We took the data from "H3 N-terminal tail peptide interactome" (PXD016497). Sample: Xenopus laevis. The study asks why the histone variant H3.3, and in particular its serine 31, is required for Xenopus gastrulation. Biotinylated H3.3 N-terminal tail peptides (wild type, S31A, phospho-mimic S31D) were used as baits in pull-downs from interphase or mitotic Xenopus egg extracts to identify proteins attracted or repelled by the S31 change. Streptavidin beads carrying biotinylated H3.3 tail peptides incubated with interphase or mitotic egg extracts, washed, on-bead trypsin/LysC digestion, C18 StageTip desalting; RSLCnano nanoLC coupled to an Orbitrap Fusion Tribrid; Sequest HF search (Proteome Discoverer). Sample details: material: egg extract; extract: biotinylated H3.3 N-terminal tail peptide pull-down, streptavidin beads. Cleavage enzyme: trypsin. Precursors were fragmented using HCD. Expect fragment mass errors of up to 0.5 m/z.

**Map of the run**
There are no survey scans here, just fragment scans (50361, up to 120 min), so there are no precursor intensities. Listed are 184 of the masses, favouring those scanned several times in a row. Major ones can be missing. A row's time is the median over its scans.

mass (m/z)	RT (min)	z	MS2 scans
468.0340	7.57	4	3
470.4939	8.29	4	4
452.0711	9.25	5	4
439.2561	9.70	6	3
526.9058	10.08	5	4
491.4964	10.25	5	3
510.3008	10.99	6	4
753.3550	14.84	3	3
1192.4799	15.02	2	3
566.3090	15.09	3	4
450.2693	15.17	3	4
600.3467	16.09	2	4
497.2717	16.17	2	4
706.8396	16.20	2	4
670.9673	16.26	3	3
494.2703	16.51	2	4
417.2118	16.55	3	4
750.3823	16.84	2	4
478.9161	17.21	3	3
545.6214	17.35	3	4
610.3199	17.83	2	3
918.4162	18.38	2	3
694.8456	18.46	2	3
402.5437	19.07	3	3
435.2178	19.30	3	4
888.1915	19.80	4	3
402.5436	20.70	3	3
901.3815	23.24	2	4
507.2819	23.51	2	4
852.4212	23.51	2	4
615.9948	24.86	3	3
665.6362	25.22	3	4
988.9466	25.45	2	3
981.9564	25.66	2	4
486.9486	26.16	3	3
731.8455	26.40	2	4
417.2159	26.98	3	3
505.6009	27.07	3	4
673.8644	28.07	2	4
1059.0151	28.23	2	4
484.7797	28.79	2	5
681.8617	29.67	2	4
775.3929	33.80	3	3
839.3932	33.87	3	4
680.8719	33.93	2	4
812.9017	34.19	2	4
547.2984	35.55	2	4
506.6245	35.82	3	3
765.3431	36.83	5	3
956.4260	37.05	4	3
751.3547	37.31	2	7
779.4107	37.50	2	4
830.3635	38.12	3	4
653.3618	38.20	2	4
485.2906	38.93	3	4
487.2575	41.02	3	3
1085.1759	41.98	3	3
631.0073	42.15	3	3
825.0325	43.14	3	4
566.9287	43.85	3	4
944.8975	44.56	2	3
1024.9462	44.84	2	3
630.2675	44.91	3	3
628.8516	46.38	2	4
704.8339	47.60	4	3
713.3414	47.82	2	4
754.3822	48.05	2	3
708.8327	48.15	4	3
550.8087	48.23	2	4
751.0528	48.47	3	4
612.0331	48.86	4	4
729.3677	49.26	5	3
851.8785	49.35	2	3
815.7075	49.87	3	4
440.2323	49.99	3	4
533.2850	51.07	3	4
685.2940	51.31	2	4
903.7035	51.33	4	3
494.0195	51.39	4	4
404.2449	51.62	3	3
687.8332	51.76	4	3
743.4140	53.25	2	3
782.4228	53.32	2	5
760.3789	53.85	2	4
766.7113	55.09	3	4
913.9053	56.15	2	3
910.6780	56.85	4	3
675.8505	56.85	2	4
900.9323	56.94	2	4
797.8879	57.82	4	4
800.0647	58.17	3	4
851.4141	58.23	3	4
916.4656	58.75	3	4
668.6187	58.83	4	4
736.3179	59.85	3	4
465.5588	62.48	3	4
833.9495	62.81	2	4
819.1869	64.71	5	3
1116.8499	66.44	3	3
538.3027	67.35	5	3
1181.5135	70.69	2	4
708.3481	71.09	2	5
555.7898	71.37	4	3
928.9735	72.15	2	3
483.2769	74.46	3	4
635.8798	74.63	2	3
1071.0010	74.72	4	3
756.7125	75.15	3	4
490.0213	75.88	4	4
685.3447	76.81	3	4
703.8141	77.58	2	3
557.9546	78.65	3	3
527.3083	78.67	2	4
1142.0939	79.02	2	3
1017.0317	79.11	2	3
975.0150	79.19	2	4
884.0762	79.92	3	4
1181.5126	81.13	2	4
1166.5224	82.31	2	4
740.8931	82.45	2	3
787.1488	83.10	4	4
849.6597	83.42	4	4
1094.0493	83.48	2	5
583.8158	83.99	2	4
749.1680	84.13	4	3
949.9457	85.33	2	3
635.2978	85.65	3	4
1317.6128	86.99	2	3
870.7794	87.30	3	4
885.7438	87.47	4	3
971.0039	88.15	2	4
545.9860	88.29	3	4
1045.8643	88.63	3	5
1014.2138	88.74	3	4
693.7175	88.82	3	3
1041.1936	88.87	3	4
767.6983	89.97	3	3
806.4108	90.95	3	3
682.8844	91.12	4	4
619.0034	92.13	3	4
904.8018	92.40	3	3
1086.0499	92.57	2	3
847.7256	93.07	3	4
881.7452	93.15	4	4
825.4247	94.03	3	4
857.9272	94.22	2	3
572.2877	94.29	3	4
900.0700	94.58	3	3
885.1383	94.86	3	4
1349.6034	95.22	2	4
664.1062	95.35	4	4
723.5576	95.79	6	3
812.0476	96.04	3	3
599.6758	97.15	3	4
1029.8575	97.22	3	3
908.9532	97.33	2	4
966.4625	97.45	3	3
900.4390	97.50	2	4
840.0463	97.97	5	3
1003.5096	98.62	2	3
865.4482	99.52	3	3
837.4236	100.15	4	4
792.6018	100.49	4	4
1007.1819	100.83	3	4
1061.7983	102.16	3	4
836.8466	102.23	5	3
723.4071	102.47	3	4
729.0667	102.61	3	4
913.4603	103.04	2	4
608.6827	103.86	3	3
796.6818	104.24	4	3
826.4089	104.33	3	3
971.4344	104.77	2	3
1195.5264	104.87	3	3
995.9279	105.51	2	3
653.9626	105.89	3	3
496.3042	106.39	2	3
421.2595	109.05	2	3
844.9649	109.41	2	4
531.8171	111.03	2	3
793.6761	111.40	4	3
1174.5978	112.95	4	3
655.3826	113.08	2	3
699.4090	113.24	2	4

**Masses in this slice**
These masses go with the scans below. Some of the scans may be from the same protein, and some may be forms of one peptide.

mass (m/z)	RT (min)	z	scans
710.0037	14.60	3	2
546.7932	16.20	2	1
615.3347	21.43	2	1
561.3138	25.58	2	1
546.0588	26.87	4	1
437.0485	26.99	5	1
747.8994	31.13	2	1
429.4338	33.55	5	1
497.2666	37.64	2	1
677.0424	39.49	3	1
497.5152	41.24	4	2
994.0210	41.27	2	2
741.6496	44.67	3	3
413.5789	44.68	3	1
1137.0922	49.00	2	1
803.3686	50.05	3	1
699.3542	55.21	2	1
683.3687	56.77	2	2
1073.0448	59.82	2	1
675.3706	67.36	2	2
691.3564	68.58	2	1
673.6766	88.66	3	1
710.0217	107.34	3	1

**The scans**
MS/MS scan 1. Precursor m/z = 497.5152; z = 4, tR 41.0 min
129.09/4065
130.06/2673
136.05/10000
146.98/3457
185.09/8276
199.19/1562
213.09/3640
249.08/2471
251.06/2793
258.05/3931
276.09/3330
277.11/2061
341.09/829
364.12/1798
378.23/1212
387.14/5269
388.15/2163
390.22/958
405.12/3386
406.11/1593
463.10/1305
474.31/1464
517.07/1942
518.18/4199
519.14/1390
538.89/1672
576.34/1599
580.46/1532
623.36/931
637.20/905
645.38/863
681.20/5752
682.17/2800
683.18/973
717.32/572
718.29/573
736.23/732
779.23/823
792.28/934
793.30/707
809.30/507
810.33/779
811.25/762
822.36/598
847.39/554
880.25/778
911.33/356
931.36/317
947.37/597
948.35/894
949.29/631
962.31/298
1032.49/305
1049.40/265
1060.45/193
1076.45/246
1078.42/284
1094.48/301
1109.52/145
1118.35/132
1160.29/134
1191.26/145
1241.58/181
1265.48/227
Candidate peptides: {"VILHLKEDQTEYLEEK": "very strong, 99%"}
From: Heat shock cognate protein HSP 90-beta (hsp90ab1, Q6AZV1)
Matched peaks:
immonium Y	136.05
a2	185.09
y5	681.20
y4	518.18
y1-H2O	129.09
y2-H2O	258.05
b2	213.09
y1	146.98
y3	405.12
y2	276.09
y5 M+1	682.17
b9(2+)	538.89
b5	576.34
b10-H2O(2+)	580.46
y4 M+1	519.14
b4	463.10
y6-H2O or b13(2+)	792.28
b8	948.35
y5(2+)	341.09
y6	810.33
b8 M+1	949.29
y13-H2O(2+)	822.36
b14-H2O(2+)	847.39
y7	911.33
b8-NH3	931.36
b9	1076.45
y10-H2O	1265.48

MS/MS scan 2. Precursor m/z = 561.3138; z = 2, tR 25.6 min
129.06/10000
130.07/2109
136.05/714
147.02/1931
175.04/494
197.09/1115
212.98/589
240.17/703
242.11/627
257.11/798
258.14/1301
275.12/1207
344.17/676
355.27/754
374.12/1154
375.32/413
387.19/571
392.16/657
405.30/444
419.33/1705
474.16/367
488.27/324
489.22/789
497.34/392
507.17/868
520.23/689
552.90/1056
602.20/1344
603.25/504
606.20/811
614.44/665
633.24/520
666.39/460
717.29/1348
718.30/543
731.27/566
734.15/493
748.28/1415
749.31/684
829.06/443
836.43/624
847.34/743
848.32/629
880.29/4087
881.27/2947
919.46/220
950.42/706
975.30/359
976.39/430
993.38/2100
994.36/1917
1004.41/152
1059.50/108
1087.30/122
Candidate peptides: {"KLYDIDVQK": "very strong, 99%"}
From: Large ribosomal subunit protein uL23 (rpl23a.L, A0A1L8H4S4)
Matched peaks:
y1-H2O	129.06
y7	880.29
y7 M+1	881.27
y8	993.38
y1	147.02
b6	748.28
y6	717.29
y5	602.20
y2-NH3	258.14
y2	275.12
y3	374.12
y2-H2O	257.11
y4	489.22
b7	847.34
immonium Y	136.05
b4	520.23
b6 M+1	749.31
b2	242.11
b3-H2O	387.19
b6-NH3	731.27
y6 M+1	718.30
b5	633.24
y5 M+1	603.25
y8-NH3	976.39
y8(2+)	497.34

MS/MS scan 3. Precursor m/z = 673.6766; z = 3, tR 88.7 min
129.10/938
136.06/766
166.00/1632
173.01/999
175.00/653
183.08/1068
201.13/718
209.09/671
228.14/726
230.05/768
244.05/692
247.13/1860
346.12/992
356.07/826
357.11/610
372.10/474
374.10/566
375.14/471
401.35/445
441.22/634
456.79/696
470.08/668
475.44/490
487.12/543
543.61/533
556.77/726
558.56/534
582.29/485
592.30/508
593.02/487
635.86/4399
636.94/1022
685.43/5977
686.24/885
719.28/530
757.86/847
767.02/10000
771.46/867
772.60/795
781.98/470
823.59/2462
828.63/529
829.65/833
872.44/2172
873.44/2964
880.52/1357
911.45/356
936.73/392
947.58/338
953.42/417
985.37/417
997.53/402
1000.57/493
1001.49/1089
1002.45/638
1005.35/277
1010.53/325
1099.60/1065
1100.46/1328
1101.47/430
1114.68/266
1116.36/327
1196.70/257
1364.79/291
Candidate peptides: {"DGSNLYVSAAEELIRPER": "very strong, 99%"}
From: Maternal DNA replication licensing factor mcm6 (mmcm6, Q5FWY4)
Matched peaks:
y13(2+)	767.02
y12(2+)	685.43
y11(2+)	635.86
y14(2+)	823.59
y15(2+)	880.52
b2	173.01
a4	346.12
y13-H2O(2+)	757.86
b4-H2O	356.07
immonium Y	136.06
y9(2+)	556.77
y3(2+)	201.13
y7(2+)	456.79
y1	175.00
b4	374.10
b5	487.12
y10(2+)	592.30
y3	401.35

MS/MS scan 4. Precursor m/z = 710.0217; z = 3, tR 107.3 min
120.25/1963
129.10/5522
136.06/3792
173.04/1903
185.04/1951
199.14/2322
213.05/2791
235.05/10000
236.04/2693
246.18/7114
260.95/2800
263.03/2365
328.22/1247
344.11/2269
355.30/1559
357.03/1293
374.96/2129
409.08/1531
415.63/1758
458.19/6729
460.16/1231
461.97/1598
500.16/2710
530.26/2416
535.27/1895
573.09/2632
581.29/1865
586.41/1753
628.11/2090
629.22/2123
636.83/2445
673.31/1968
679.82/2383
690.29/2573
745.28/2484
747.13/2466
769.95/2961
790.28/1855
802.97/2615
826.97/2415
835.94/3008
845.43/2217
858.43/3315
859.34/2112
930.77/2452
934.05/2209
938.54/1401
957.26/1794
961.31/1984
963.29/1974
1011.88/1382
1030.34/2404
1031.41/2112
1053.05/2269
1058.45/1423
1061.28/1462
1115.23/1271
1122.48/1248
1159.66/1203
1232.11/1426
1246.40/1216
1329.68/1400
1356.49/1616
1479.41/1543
Candidate peptides: {"DFFNLFHHIVLGDDPDVK": "very strong, 99%"}
From: Pseudouridine-5'-phosphatase (pudp.L, A0A8J0Q4U6)
Matched peaks:
a2	235.05
y2	246.18
y4	458.19
y1-H2O	129.10
y8	858.43
b14(2+)	835.94
y5	573.09
y14(2+)	802.97
y7	745.28
b14-H2O(2+)	826.97
b2	263.03
y3-NH3	344.11
y8 M+1	859.34
y12(2+)	673.31
immonium F	120.25
y9	957.26
b9(2+)	586.41
b11(3+)	461.97
b8	1058.45

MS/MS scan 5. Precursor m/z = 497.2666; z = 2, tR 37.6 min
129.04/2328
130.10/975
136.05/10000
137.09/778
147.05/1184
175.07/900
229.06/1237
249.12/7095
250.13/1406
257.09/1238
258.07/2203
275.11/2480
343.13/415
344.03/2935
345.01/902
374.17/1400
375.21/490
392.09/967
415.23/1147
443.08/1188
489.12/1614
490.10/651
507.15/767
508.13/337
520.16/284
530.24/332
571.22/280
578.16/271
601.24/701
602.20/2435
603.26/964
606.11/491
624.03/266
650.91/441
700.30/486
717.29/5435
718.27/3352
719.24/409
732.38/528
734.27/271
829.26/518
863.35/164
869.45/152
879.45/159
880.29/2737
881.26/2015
Against scan 2, the neutral mass is about 128.09 Da lighter. Shared peaks include scan 2's y1, y2, y3, y4, y6 and y7. Shifted by that mass: that scan's b4 to 392.09 (b3 here), b7 to 719.24 (b6 here).
Candidate peptides: {"LYDIDVQK": "very strong, 99%"}
From: Large ribosomal subunit protein uL23 (rpl23a.L, A0A1L8H4S4)
Matched peaks:
immonium Y	136.05
a2	249.12
y6	717.29
y7	880.29
y2	275.11
y5 or b5-H2O	602.20
y1-H2O	129.04
y2-NH3	258.07
y4	489.12
y3	374.17
y2-H2O	257.09
y1	147.05
b3	392.09
y4 M+1	490.10
b7-H2O	829.26
y3 M+1	375.21
y6-NH3	700.30
b6	719.24
y7-NH3	863.35

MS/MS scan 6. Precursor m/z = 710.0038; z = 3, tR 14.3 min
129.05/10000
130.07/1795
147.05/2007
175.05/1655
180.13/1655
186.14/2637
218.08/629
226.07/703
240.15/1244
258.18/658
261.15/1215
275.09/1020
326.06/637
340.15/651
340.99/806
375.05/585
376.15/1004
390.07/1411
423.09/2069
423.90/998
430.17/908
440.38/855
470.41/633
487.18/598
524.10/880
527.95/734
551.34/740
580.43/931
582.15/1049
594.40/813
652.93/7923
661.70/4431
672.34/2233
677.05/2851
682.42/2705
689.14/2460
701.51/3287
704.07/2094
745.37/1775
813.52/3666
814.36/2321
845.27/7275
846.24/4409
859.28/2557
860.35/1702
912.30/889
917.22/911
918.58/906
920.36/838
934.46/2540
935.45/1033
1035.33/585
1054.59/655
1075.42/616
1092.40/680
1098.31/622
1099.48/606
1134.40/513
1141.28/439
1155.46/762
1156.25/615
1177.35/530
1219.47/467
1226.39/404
Candidate peptides: {"LM[+15.9949]ELHGEGGGTGKPAGDETGAK": "very strong, 98%"}
From: Small ribosomal subunit protein eS1A (rps3a-a, Q801S3)
Matched peaks:
y1-H2O	129.05
y9	845.27
b21(3+)	661.70
y9 M+1	846.24
y18(2+)	813.52
y7	677.05
y20(2+)	934.46
y21(3+)	672.34
precursor-H2O(3+)	704.07
y1	147.05
b3	390.07
b2	261.15
y3	275.09
y4	376.15
y19(3+)	580.43
b19-H2O(2+)	918.58
a9	912.30
b12	1155.46
y3-NH3	258.18
y2	218.08
b11	1098.31

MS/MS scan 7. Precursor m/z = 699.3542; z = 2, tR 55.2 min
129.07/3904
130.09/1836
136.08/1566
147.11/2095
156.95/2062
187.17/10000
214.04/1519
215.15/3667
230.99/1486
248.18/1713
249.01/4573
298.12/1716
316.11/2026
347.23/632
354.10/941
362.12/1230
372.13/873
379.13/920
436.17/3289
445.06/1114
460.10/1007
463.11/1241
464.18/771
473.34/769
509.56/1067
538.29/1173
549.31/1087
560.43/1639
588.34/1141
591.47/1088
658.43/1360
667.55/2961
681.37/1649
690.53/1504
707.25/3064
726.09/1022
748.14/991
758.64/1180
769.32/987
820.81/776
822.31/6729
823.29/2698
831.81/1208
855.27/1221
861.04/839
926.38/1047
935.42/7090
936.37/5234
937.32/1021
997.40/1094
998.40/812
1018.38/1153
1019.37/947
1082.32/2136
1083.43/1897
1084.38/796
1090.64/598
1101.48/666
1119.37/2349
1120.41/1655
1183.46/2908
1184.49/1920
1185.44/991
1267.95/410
Candidate peptides: {"TLTM[+15.9949]IDTGIGMTK": "very strong, 99%"}
From: Heat shock cognate protein HSP 90-beta (hsp90ab1, Q6AZV1)
Matched peaks:
a2	187.17
y9	935.42
y8	822.31
y9 M+1	936.37
y1-H2O	129.07
b2	215.15
y4	436.17
y7	707.25
y11	1183.46
y8 M+1	823.29
y10	1082.32
y1	147.11
b3	316.11
y11 M+1	1184.49
b3-H2O	298.12
y2	248.18
precursor-H2O(2+)	690.53
y2-NH3	230.99
b4	463.11
y3-NH3	362.12
y6-H2O	588.34
b4-H2O	445.06
y5	549.31
y7(2+)	354.10
y3	379.13

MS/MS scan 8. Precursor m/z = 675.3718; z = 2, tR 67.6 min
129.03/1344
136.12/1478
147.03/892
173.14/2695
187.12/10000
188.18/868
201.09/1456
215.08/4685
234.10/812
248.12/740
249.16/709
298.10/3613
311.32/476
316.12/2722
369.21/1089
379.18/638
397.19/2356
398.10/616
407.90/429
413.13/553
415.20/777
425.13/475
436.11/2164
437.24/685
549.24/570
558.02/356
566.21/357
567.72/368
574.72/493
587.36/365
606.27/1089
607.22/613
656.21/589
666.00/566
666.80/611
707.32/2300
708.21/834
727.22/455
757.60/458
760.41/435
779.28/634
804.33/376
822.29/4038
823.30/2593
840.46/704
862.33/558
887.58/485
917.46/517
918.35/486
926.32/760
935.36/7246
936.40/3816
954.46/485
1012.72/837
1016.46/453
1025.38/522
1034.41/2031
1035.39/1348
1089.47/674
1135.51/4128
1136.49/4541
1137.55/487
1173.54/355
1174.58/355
Candidate peptides: {"TLTVIDTGIGMTK": "very strong, 99%"}
From: a variant or close relative of Heat shock cognate protein HSP 90-beta (hsp90ab1, Q6AZV1)
Matched peaks:
a2	187.12
y9	935.36
b2	215.08
y11	1135.51
y8	822.29
y9 M+1	936.40
b3-H2O	298.10
b3	316.12
y8 M+1	823.30
b4-H2O	397.19
y7	707.32
y4	436.11
y10	1034.41
y10 M+1	1035.39
y1-H2O	129.03
y6	606.27
y1	147.03
y7 M+1	708.21
b4	415.20
y2	248.12
y4 M+1	437.24
y3	379.18
b4-H2O M+1	398.10
y5	549.24
y9-H2O	917.46
b10-NH3	954.46
y10-H2O	1016.46
y8-H2O	804.33

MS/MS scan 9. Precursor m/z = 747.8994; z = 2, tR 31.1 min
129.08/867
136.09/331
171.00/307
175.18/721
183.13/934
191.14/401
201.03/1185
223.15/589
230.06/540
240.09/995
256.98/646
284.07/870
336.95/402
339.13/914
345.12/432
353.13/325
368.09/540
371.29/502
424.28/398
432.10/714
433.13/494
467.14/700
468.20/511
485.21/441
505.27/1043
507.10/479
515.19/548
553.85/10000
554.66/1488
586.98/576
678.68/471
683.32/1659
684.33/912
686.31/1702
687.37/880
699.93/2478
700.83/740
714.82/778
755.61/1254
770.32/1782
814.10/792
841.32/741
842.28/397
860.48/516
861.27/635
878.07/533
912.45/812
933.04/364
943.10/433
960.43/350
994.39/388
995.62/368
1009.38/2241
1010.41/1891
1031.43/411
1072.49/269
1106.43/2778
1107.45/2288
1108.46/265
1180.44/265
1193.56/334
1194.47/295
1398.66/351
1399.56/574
Candidate peptides: {"ISTSPPAASPAPVSGR": "very strong, 99%"}
From: Dihydrolipoamide acetyltransferase component of pyruvate dehydrogenase complex (pdhx.L, Q68FJ5)
Matched peaks:
y12(2+)	553.85
y12	1106.43
y12 M+1	1107.45
y11	1009.38
y8	770.32
y7	683.32
b2	201.03
y11(2+)	505.27
b2-H2O	183.13
y7 M+1	684.33
b3-H2O	284.07
y10	912.45
y9	841.32
y1	175.18
y5	515.19
y9 M+1	842.28
y13	1193.56
y13 M+1	1194.47

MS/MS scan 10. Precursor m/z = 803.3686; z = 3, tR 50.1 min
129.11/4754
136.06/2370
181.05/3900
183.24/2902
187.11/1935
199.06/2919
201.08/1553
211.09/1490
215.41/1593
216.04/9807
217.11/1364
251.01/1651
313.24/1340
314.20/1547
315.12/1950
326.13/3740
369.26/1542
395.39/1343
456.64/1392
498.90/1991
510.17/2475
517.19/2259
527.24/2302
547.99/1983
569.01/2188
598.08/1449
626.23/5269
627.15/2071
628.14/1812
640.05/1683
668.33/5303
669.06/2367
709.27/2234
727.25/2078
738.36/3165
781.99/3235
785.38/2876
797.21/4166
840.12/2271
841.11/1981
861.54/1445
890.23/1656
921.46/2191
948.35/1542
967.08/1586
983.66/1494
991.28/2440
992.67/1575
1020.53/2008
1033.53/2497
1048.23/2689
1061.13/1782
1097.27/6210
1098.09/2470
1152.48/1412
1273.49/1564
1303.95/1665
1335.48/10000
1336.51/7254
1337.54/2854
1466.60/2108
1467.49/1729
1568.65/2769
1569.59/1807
Candidate peptides: {"SQPLDSNVTMPSTEDEESWKK": "strong, 90%"}
From: Gem-associated protein 2 (gemin2, O42260)
Matched peaks:
y11	1335.48
b2	216.04
y11 M+1	1336.51
y19(2+)	1097.27
y11(2+)	668.33
y1-H2O	129.11
b2-NH3	199.06
y8-NH3	1033.53
y7	921.46
y12	1466.60
y12 M+1	1467.49
b3	313.24

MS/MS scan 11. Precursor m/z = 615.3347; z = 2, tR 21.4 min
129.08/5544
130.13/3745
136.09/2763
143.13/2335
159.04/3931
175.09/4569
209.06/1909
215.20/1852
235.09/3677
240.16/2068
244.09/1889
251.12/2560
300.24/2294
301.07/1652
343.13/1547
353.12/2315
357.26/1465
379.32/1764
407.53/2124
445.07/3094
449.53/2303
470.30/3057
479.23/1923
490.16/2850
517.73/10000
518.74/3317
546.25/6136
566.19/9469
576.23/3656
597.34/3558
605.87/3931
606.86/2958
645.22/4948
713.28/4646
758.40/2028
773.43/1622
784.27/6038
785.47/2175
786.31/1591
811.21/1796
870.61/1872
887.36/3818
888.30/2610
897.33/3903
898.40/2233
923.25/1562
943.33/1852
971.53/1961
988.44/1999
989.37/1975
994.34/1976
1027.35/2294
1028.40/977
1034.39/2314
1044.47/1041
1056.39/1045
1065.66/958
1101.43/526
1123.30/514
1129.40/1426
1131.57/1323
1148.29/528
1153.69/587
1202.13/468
Candidate peptides: {"AGLTNQVTQAAR": "very strong, 99%"}
From: Atlastin-2-like isoform X3 (LOC108717776, A0A8J1KSK6)
Matched peaks:
y5	546.25
b2	129.08
y6	645.22
y1	175.09
precursor-H2O(2+)	605.87
y8	887.36
y4	445.07
y8 M+1	888.30
y9	988.44
y7	773.43
b4	343.13
y10	1101.43

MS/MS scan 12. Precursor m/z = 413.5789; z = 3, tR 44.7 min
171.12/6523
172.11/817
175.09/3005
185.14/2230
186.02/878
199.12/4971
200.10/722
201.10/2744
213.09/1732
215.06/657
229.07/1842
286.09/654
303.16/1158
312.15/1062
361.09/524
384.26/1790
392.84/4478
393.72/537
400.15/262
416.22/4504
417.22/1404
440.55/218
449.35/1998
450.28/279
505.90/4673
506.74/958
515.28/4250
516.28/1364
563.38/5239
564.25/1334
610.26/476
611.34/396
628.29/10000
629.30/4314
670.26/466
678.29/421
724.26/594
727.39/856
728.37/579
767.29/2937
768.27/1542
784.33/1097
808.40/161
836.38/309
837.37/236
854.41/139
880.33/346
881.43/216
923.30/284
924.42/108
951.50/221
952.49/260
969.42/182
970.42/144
Candidate peptides: {"IDIIPNRLER": "very strong, 99%"}
From: Heat shock cognate protein HSP 90-beta (hsp90ab1, Q6AZV1)
Matched peaks:
y9(2+)	563.38
y8(2+)	505.90
y6(2+)	392.84
y1	175.09
y6-NH3	767.29
a2	201.10
y7(2+)	449.35
b2	229.07
y6-NH3 M+1	768.27
y6	784.33
y2-H2O	286.09
y3-NH3	400.15

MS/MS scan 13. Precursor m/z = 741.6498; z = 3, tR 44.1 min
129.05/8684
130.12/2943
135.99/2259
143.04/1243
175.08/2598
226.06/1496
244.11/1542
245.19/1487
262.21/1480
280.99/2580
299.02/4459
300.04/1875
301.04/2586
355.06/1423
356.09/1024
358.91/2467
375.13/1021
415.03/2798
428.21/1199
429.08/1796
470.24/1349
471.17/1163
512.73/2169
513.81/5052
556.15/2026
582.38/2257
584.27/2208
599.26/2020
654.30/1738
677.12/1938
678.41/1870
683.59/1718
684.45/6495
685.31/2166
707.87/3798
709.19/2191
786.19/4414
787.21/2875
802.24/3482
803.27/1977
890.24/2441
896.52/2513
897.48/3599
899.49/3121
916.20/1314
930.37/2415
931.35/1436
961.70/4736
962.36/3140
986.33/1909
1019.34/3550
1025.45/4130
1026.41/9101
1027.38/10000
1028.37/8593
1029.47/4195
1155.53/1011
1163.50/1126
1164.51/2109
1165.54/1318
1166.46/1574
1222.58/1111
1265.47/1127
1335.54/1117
Candidate peptides: {"YHTSQTGDEM[+15.9949]ASLTEYMSR": "very strong, 99%"}
From: a variant or close relative of Heat shock cognate protein HSP 90-beta (hsp90ab1, Q6AZV1)
Matched peaks:
y17(2+)	961.70
y6	786.19
b9	1019.34
y7	899.49
y6 M+1	787.21
y1	175.08
b2	301.04
b8	890.24
immonium Y	135.99
y4	556.15
b5-H2O	599.26
y8	986.33
b10	1166.46
y2-H2O	244.11
y2	262.21
b16(2+)	916.20
y3-H2O	375.13

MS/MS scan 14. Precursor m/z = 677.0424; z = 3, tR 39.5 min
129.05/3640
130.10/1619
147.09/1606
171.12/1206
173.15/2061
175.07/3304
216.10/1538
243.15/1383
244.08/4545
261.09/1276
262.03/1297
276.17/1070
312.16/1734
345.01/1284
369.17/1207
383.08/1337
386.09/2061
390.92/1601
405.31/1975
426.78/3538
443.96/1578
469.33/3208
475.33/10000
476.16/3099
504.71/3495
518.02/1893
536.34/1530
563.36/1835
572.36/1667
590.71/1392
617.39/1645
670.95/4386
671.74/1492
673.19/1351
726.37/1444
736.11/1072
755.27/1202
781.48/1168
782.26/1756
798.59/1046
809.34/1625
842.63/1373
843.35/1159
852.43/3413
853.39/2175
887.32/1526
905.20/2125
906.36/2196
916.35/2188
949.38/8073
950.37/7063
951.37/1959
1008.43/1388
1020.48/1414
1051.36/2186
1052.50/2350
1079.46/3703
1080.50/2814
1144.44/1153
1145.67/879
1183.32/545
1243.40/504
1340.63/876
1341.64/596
Candidate peptides: {"SRPQGLGLQAAPPQQIPNR selected as M+1": "very strong, 99%"}
From: Bub1b protein (Bub1b, Q6GPT5)
Matched peaks:
y8(2+)	475.33
y8	949.38
b2	244.08
precursor-H2O(3+)	670.95
b11	1079.46
y7(2+)	426.78
b10(2+)	504.71
y7	852.43
y1	175.07
b9(2+) or b4	469.33
b11 M+1	1080.50
y7 M+1	853.39
y3	386.09
b8(2+)	405.31
b8	809.34
a2	216.10
y9	1020.48
b10	1008.43
y3-NH3	369.17
b3(2+)	171.12
y6	755.27

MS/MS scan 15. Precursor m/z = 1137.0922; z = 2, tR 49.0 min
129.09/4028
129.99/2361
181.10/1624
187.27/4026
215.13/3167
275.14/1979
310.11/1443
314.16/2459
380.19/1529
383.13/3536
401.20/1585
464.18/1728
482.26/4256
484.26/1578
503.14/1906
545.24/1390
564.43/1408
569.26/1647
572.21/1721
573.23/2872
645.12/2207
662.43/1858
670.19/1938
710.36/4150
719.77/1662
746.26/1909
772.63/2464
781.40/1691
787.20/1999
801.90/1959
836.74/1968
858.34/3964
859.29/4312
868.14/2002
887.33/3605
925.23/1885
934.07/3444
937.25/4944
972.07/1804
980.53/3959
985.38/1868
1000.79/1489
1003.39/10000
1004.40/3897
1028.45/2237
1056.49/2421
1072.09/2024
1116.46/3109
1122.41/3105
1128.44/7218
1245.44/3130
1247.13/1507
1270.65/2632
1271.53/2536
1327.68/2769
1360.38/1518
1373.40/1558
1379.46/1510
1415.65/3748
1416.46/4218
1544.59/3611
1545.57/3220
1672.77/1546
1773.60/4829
Candidate peptides: {"TLVSVTKEGLELPEDEEEKK": "very strong, 99%"}
From: Heat shock cognate protein HSP 90-beta (hsp90ab1, Q6AZV1)
Matched peaks:
y8	1003.39
y16(2+)	937.25
y15	1773.60
b5-H2O	482.26
y1-H2O	129.09
a2	187.27
b8	858.34
y17(2+)	980.53
y8 M+1	1004.40
y12	1415.65
y13	1544.59
y15(2+) or a9	887.33
b4-H2O	383.13
y13 M+1	1545.57
b2	215.13
y10	1245.44
y9	1116.46
a6	573.23
b12	1270.65
b12 M+1	1271.53
y13(2+)	772.63
b3	314.16
b10	1028.45
y5-NH3	645.12
y2	275.14
y14(2+)	836.74
y8-H2O	985.38
y5	662.43
b4	401.20
y14	1672.77

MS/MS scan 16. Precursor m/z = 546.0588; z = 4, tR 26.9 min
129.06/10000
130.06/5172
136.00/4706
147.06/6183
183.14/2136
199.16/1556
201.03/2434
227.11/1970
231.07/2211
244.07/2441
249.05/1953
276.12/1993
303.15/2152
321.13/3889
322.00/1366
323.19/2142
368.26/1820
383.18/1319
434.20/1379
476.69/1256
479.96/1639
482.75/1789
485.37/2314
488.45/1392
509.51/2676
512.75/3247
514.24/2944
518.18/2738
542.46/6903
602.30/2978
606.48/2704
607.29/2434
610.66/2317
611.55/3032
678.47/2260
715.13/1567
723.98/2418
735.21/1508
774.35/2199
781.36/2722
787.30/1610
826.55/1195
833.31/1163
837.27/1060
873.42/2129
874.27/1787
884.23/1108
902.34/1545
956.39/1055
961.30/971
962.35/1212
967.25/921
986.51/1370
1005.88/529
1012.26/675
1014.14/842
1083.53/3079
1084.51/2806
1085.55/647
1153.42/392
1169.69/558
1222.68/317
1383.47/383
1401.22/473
Candidate peptides: {"KHLEINPEHPIVETLRQK": "very strong, 99%"}
From: Heat shock cognate protein HSP 90-beta (hsp90ab1, Q6AZV1)
Matched peaks:
y1-H2O	129.06
y9(2+)	542.46
y1	147.06
y9	1083.53
y13(2+)	781.36
y12(2+)	723.98
y10(2+)	610.66
y6	774.35
y5(2+)	323.19
y7	873.42
b2-NH3	249.05
b6(2+)	368.26
y15(2+)	902.34
b6	735.21
y8	986.51
y14(2+)	837.27
b8	961.30

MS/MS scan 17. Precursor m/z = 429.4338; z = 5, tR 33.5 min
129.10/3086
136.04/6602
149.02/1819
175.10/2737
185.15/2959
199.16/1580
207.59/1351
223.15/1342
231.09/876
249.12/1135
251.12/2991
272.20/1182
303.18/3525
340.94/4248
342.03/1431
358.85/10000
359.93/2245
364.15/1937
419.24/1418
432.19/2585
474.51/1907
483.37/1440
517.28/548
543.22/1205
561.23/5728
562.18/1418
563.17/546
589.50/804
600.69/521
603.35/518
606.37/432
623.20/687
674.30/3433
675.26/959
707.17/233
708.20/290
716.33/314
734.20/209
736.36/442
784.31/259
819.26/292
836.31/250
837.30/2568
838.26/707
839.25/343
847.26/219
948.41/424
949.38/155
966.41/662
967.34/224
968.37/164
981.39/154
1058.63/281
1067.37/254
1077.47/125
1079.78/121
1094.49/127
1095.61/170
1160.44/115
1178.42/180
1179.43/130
Against scan 1, the neutral mass is about 156.10 Da heavier. Moved by the same mass: that scan's y1 to 303.18 (y2 here), y2 to 432.19 (y3 here), y3 to 561.23 (y4 here), y4 to 674.30 (y5 here), y5 to 837.30 (y6 here).
Candidate peptides: {"VILHLKEDQTEYLEEKR": "very strong, 99%"}
From: Heat shock cognate protein HSP 90-beta (hsp90ab1, Q6AZV1)
Matched peaks:
immonium Y	136.04
y4	561.23
y2	303.18
y5	674.30
a2	185.15
y1	175.10
y3	432.19
y6	837.30
y6(2+)	419.24
y4 M+1	562.18
y4-H2O	543.22
y5 M+1	675.26
b10(2+)	589.50
y6 M+1	838.26
y7	966.41
b9-H2O	1058.63
y12(2+)	784.31
y8	1067.37
y7 M+1	967.34

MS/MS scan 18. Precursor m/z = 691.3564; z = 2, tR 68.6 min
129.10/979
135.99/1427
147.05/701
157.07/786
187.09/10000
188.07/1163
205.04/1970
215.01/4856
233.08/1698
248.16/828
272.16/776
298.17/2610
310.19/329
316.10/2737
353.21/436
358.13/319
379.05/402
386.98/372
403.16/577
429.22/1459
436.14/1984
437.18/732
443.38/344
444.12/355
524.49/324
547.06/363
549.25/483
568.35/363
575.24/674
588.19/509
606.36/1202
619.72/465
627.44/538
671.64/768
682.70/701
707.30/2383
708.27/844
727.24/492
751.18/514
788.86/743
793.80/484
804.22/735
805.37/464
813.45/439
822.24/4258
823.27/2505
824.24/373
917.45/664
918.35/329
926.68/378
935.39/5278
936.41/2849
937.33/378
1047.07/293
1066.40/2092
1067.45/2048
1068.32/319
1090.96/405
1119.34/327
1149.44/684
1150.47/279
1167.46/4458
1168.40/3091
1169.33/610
Compared with scan 7, the neutral mass is about 16.00 Da lighter. Shared peaks include scan 7's y1, y2, y3, y4, y5, y7, y8 and y9. Shifted by that mass: scan 7's y10 to 1066.40, y11 to 1167.46.
Candidate peptides: {"TLTMIDTGIGMTK": "very strong, 99%"}
From: Heat shock cognate protein HSP 90-beta (hsp90ab1, Q6AZV1)
Matched peaks:
a2	187.09
y9	935.39
b2	215.01
y11	1167.46
y8	822.24
y11 M+1	1168.40
y9 M+1	936.41
b3	316.10
b3-H2O	298.17
y8 M+1	823.27
y7	707.30
y10	1066.40
y4	436.14
b4-H2O	429.22
y6	606.36
y1-H2O	129.10
y7 M+1	708.27
y2	248.16
y8-H2O	804.22
y4 M+1	437.18
y1	147.05
y11-H2O	1149.44
y9-H2O	917.45
y6-H2O	588.19
y5	549.25
y3	379.05

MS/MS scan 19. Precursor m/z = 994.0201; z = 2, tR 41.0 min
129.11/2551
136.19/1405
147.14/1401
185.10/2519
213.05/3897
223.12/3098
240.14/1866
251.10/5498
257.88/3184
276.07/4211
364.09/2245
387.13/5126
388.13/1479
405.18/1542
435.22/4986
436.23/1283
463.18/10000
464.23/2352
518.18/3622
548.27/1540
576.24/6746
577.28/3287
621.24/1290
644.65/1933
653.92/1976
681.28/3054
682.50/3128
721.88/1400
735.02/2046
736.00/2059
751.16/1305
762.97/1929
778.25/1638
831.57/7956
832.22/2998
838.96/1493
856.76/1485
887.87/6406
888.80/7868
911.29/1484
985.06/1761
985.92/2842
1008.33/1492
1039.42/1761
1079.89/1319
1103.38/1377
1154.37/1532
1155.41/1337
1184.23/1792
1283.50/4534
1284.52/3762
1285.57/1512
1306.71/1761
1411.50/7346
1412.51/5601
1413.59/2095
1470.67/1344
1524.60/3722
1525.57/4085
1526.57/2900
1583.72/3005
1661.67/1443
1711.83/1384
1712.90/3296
Same neutral mass as scan 1, at another charge and at about the same time. The peaks in common include scan 1's b4, b5, y1, y2, y3, y4, y5 and y7.
Candidate peptides: {"VILHLKEDQTEYLEEK": "very strong, 99%"}
From: Heat shock cognate protein HSP 90-beta (hsp90ab1, Q6AZV1)
Matched peaks:
b4	463.18
y13(2+)	831.57
y11	1411.50
b5	576.24
y14(2+)	887.87
y11 M+1	1412.51
y3-H2O	387.13
a4	435.22
y10	1283.50
y2	276.07
y12 M+1	1525.57
b2	213.05
y10 M+1	1284.52
y12	1524.60
y4	518.18
b5 M+1	577.28
y5	681.28
precursor-NH3(2+)	985.92
a2	185.10
b4 M+1	464.23
b11(2+)	653.92
y12(2+)	762.97
precursor-H2O(2+)	985.06
y8	1039.42
b11	1306.71
y3	405.18
a5	548.27
y9	1154.37
y7	911.29
y3-H2O M+1	388.13
y13	1661.67
y1	147.14
b14	1711.83
y9 M+1	1155.41

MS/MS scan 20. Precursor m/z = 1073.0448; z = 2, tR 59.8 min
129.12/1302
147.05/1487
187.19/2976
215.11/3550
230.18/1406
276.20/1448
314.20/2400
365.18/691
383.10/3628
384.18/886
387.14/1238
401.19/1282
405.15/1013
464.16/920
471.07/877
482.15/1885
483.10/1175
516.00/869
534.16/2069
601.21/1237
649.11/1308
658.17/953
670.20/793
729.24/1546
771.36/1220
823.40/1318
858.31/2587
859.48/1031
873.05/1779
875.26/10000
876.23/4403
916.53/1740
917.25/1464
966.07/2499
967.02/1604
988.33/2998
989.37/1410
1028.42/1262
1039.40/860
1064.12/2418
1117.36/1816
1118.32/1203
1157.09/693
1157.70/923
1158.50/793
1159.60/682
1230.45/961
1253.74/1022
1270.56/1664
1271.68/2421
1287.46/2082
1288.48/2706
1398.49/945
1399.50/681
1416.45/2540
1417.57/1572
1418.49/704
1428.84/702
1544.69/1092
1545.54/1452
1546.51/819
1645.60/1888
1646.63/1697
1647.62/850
Compared with scan 15, the neutral mass is about 128.09 Da lighter. Shared peaks include that scan's b2, b3, b4, b8, b10 and b12. Shifted by that mass: scan 15's y2 to 147.05 (y1 here), y5 to 534.16 (y4 here), y8 to 875.26 (y7 here), y9 to 988.33 (y8 here), y10 to 1117.36 (y9 here).
Candidate peptides: {"TLVSVTKEGLELPEDEEEK": "very strong, 99%"}
From: Heat shock cognate protein HSP 90-beta (hsp90ab1, Q6AZV1)
Matched peaks:
y7	875.26
y7 M+1	876.23
b4-H2O	383.10
b2	215.11
y8	988.33
a2	187.19
b8	858.31
y12	1416.45
y17(2+)	966.07
precursor-H2O(2+)	1064.12
b3	314.20
y11	1287.46
y4	534.16
y14	1645.60
b5-H2O	482.15
y9	1117.36
y15(2+)	873.05
y16(2+)	916.53
y14 M+1	1646.63
b12	1270.56
y12 M+1	1417.57
b7	729.24
y1	147.05
y2	276.20
y8 M+1	989.37
y14(2+)	823.40
y5	649.11
y1-H2O	129.12
b4	401.19
b10	1028.42
y3-H2O	387.14
b6	601.21
y9 M+1	1118.32
y13	1544.69
b8 M+1	859.48
y3	405.15
y10	1230.45
y12-H2O	1398.49
b11	1157.70
b4-H2O M+1	384.18

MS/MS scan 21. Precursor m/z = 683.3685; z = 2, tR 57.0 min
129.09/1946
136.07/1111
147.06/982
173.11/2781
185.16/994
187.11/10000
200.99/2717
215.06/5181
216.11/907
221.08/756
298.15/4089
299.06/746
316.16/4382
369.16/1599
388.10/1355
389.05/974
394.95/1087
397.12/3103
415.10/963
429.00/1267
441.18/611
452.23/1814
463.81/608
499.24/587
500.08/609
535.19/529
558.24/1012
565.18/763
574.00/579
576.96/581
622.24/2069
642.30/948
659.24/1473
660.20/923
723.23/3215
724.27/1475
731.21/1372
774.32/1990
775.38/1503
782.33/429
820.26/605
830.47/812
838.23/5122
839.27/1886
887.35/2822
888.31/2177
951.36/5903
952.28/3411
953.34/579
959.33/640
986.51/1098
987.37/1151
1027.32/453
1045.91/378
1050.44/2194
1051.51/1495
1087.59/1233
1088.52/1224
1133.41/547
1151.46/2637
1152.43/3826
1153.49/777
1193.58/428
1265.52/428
Against scan 8, this peptide measures about 15.99 Da heavier. Shared peaks include scan 8's b2, b3, b4 and y1. Moved by the same mass: scan 8's y3 to 394.95, y4 to 452.23, y5 to 565.18, y6 to 622.24, y7 to 723.23.
Candidate peptides: {"TLTVIDTGIGM[+15.9949]TK": "very strong, 99%"}
From: a variant or close relative of Heat shock cognate protein HSP 90-beta (hsp90ab1, Q6AZV1)
Matched peaks:
a2	187.11
y9	951.36
b2	215.06
y8	838.23
b3	316.16
b3-H2O	298.15
y9 M+1	952.28
y7	723.23
b4-H2O	397.12
y11	1151.46
y10	1050.44
y6	622.24
y1-H2O	129.09
y8 M+1	839.27
y4	452.23
y10 M+1	1051.51
y7 M+1	724.27
y3	394.95
y1	147.06
b4	415.10
y5	565.18
y8-H2O	820.26
y11-H2O	1133.41

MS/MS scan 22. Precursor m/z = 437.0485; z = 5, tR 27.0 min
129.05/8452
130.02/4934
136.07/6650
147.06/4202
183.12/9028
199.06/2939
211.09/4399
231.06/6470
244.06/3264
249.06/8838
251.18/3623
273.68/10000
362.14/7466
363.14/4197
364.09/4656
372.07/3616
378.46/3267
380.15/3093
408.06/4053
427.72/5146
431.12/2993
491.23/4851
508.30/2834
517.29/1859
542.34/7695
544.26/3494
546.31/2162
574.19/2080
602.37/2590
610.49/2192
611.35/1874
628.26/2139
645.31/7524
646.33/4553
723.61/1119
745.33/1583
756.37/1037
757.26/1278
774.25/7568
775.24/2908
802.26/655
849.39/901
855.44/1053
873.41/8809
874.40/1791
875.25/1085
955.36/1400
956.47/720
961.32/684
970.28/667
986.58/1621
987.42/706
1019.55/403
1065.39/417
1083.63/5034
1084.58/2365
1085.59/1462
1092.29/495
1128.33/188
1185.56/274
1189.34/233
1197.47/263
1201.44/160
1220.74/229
The same neutral mass as scan 16, in a different charge state and at about the same time. The peaks in common include scan 16's b8, y1, y6, y7, y8, y9, y9(2+) and y12(2+).
Candidate peptides: {"KHLEINPEHPIVETLRQK": "very strong, 99%"}
From: Heat shock cognate protein HSP 90-beta (hsp90ab1, Q6AZV1)
Matched peaks:
b2-NH3	249.06
y7	873.41
y1-H2O	129.05
y9(2+)	542.34
y6	774.25
y5	645.31
y9(3+) or b3-NH3	362.14
y9	1083.63
y1	147.06
y4	544.26
y3	431.12
y6 M+1	775.24
b4	508.30
y9 M+1	1084.58
y5-NH3	628.26
y7 M+1	874.40
y8	986.58
y6-NH3	757.26
y12(2+)	723.61
y7-H2O	855.44
y6-H2O	756.37
y8 M+1	987.42
b8	961.32
y10	1220.74

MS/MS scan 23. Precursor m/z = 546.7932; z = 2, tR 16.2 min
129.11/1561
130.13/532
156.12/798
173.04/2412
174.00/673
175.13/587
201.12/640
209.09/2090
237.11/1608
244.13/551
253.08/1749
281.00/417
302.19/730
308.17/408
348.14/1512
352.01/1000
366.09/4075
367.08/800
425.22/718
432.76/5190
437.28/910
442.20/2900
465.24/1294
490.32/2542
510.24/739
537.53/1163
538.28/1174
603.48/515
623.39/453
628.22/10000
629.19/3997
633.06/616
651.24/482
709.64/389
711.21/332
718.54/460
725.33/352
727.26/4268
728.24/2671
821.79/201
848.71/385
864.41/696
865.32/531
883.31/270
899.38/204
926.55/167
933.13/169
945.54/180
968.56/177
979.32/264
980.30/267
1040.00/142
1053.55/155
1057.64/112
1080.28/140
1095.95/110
Candidate peptides: {"IDHVGEPIGR": "very strong, 99%"}
From: a variant or close relative of Heat shock cognate protein HSP 90-beta (hsp90ab1, Q6AZV1)
Matched peaks:
y6	628.22
y8(2+)	432.76
y7	727.26
b3	366.09
y6 M+1	629.19
y4	442.20
y9(2+)	490.32
b3-H2O	348.14
b4	465.24
precursor-H2O(2+)	537.53
a4	437.28
b3 M+1	367.08
y4-NH3	425.22
y8	864.41
a2	201.12
b6	651.24
y9	979.32

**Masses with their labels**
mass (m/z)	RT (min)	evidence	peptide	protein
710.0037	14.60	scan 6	LM[+15.9949]ELHGEGGGTGKPAGDETGAK	rps3a-a
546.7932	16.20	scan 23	IDHVGEPIGR	a variant or close relative of hsp90ab1
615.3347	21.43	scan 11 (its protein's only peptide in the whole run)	AGLTNQVTQAAR	Atlastin-2-like isoform X3 (A0A8J1KSK6) (rests on one peptide)
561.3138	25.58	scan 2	KLYDIDVQK	rpl23a.L
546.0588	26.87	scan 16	KHLEINPEHPIVETLRQK	hsp90ab1
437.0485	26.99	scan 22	KHLEINPEHPIVETLRQK	hsp90ab1
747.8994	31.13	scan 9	ISTSPPAASPAPVSGR	pdhx.L
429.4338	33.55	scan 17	VILHLKEDQTEYLEEKR	hsp90ab1
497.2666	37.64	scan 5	LYDIDVQK	rpl23a.L
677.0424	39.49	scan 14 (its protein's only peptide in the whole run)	SRPQGLGLQAAPPQQIPNR selected as M+1	Bub1b (rests on one peptide)
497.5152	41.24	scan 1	VILHLKEDQTEYLEEK	hsp90ab1
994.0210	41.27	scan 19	VILHLKEDQTEYLEEK	hsp90ab1
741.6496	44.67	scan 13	YHTSQTGDEM[+15.9949]ASLTEYMSR	a variant or close relative of hsp90ab1
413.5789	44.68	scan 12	IDIIPNRLER	hsp90ab1
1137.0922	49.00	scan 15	TLVSVTKEGLELPEDEEEKK	hsp90ab1
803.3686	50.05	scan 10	SQPLDSNVTMPSTEDEESWKK	gemin2
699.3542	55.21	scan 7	TLTM[+15.9949]IDTGIGMTK	hsp90ab1
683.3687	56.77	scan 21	TLTVIDTGIGM[+15.9949]TK	a variant or close relative of hsp90ab1
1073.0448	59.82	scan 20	TLVSVTKEGLELPEDEEEK	hsp90ab1
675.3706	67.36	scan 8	TLTVIDTGIGMTK	a variant or close relative of hsp90ab1
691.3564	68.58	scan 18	TLTMIDTGIGMTK	hsp90ab1
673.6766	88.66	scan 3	DGSNLYVSAAEELIRPER	mmcm6
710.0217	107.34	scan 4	DFFNLFHHIVLGDDPDVK	pudp.L

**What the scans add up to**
- Scans 1, 7, 8, 12, 13, 15, 16, 17, 18, 19, 20, 21, 22 and 23: 10 peptides of Heat shock cognate protein HSP 90-beta (hsp90ab1, Q6AZV1) or of its close relatives.
- Scans 2 and 5: 2 peptides of Large ribosomal subunit protein uL23 (rpl23a.L, A0A1L8H4S4). These scans cover residues 114-122 of its 155 residues.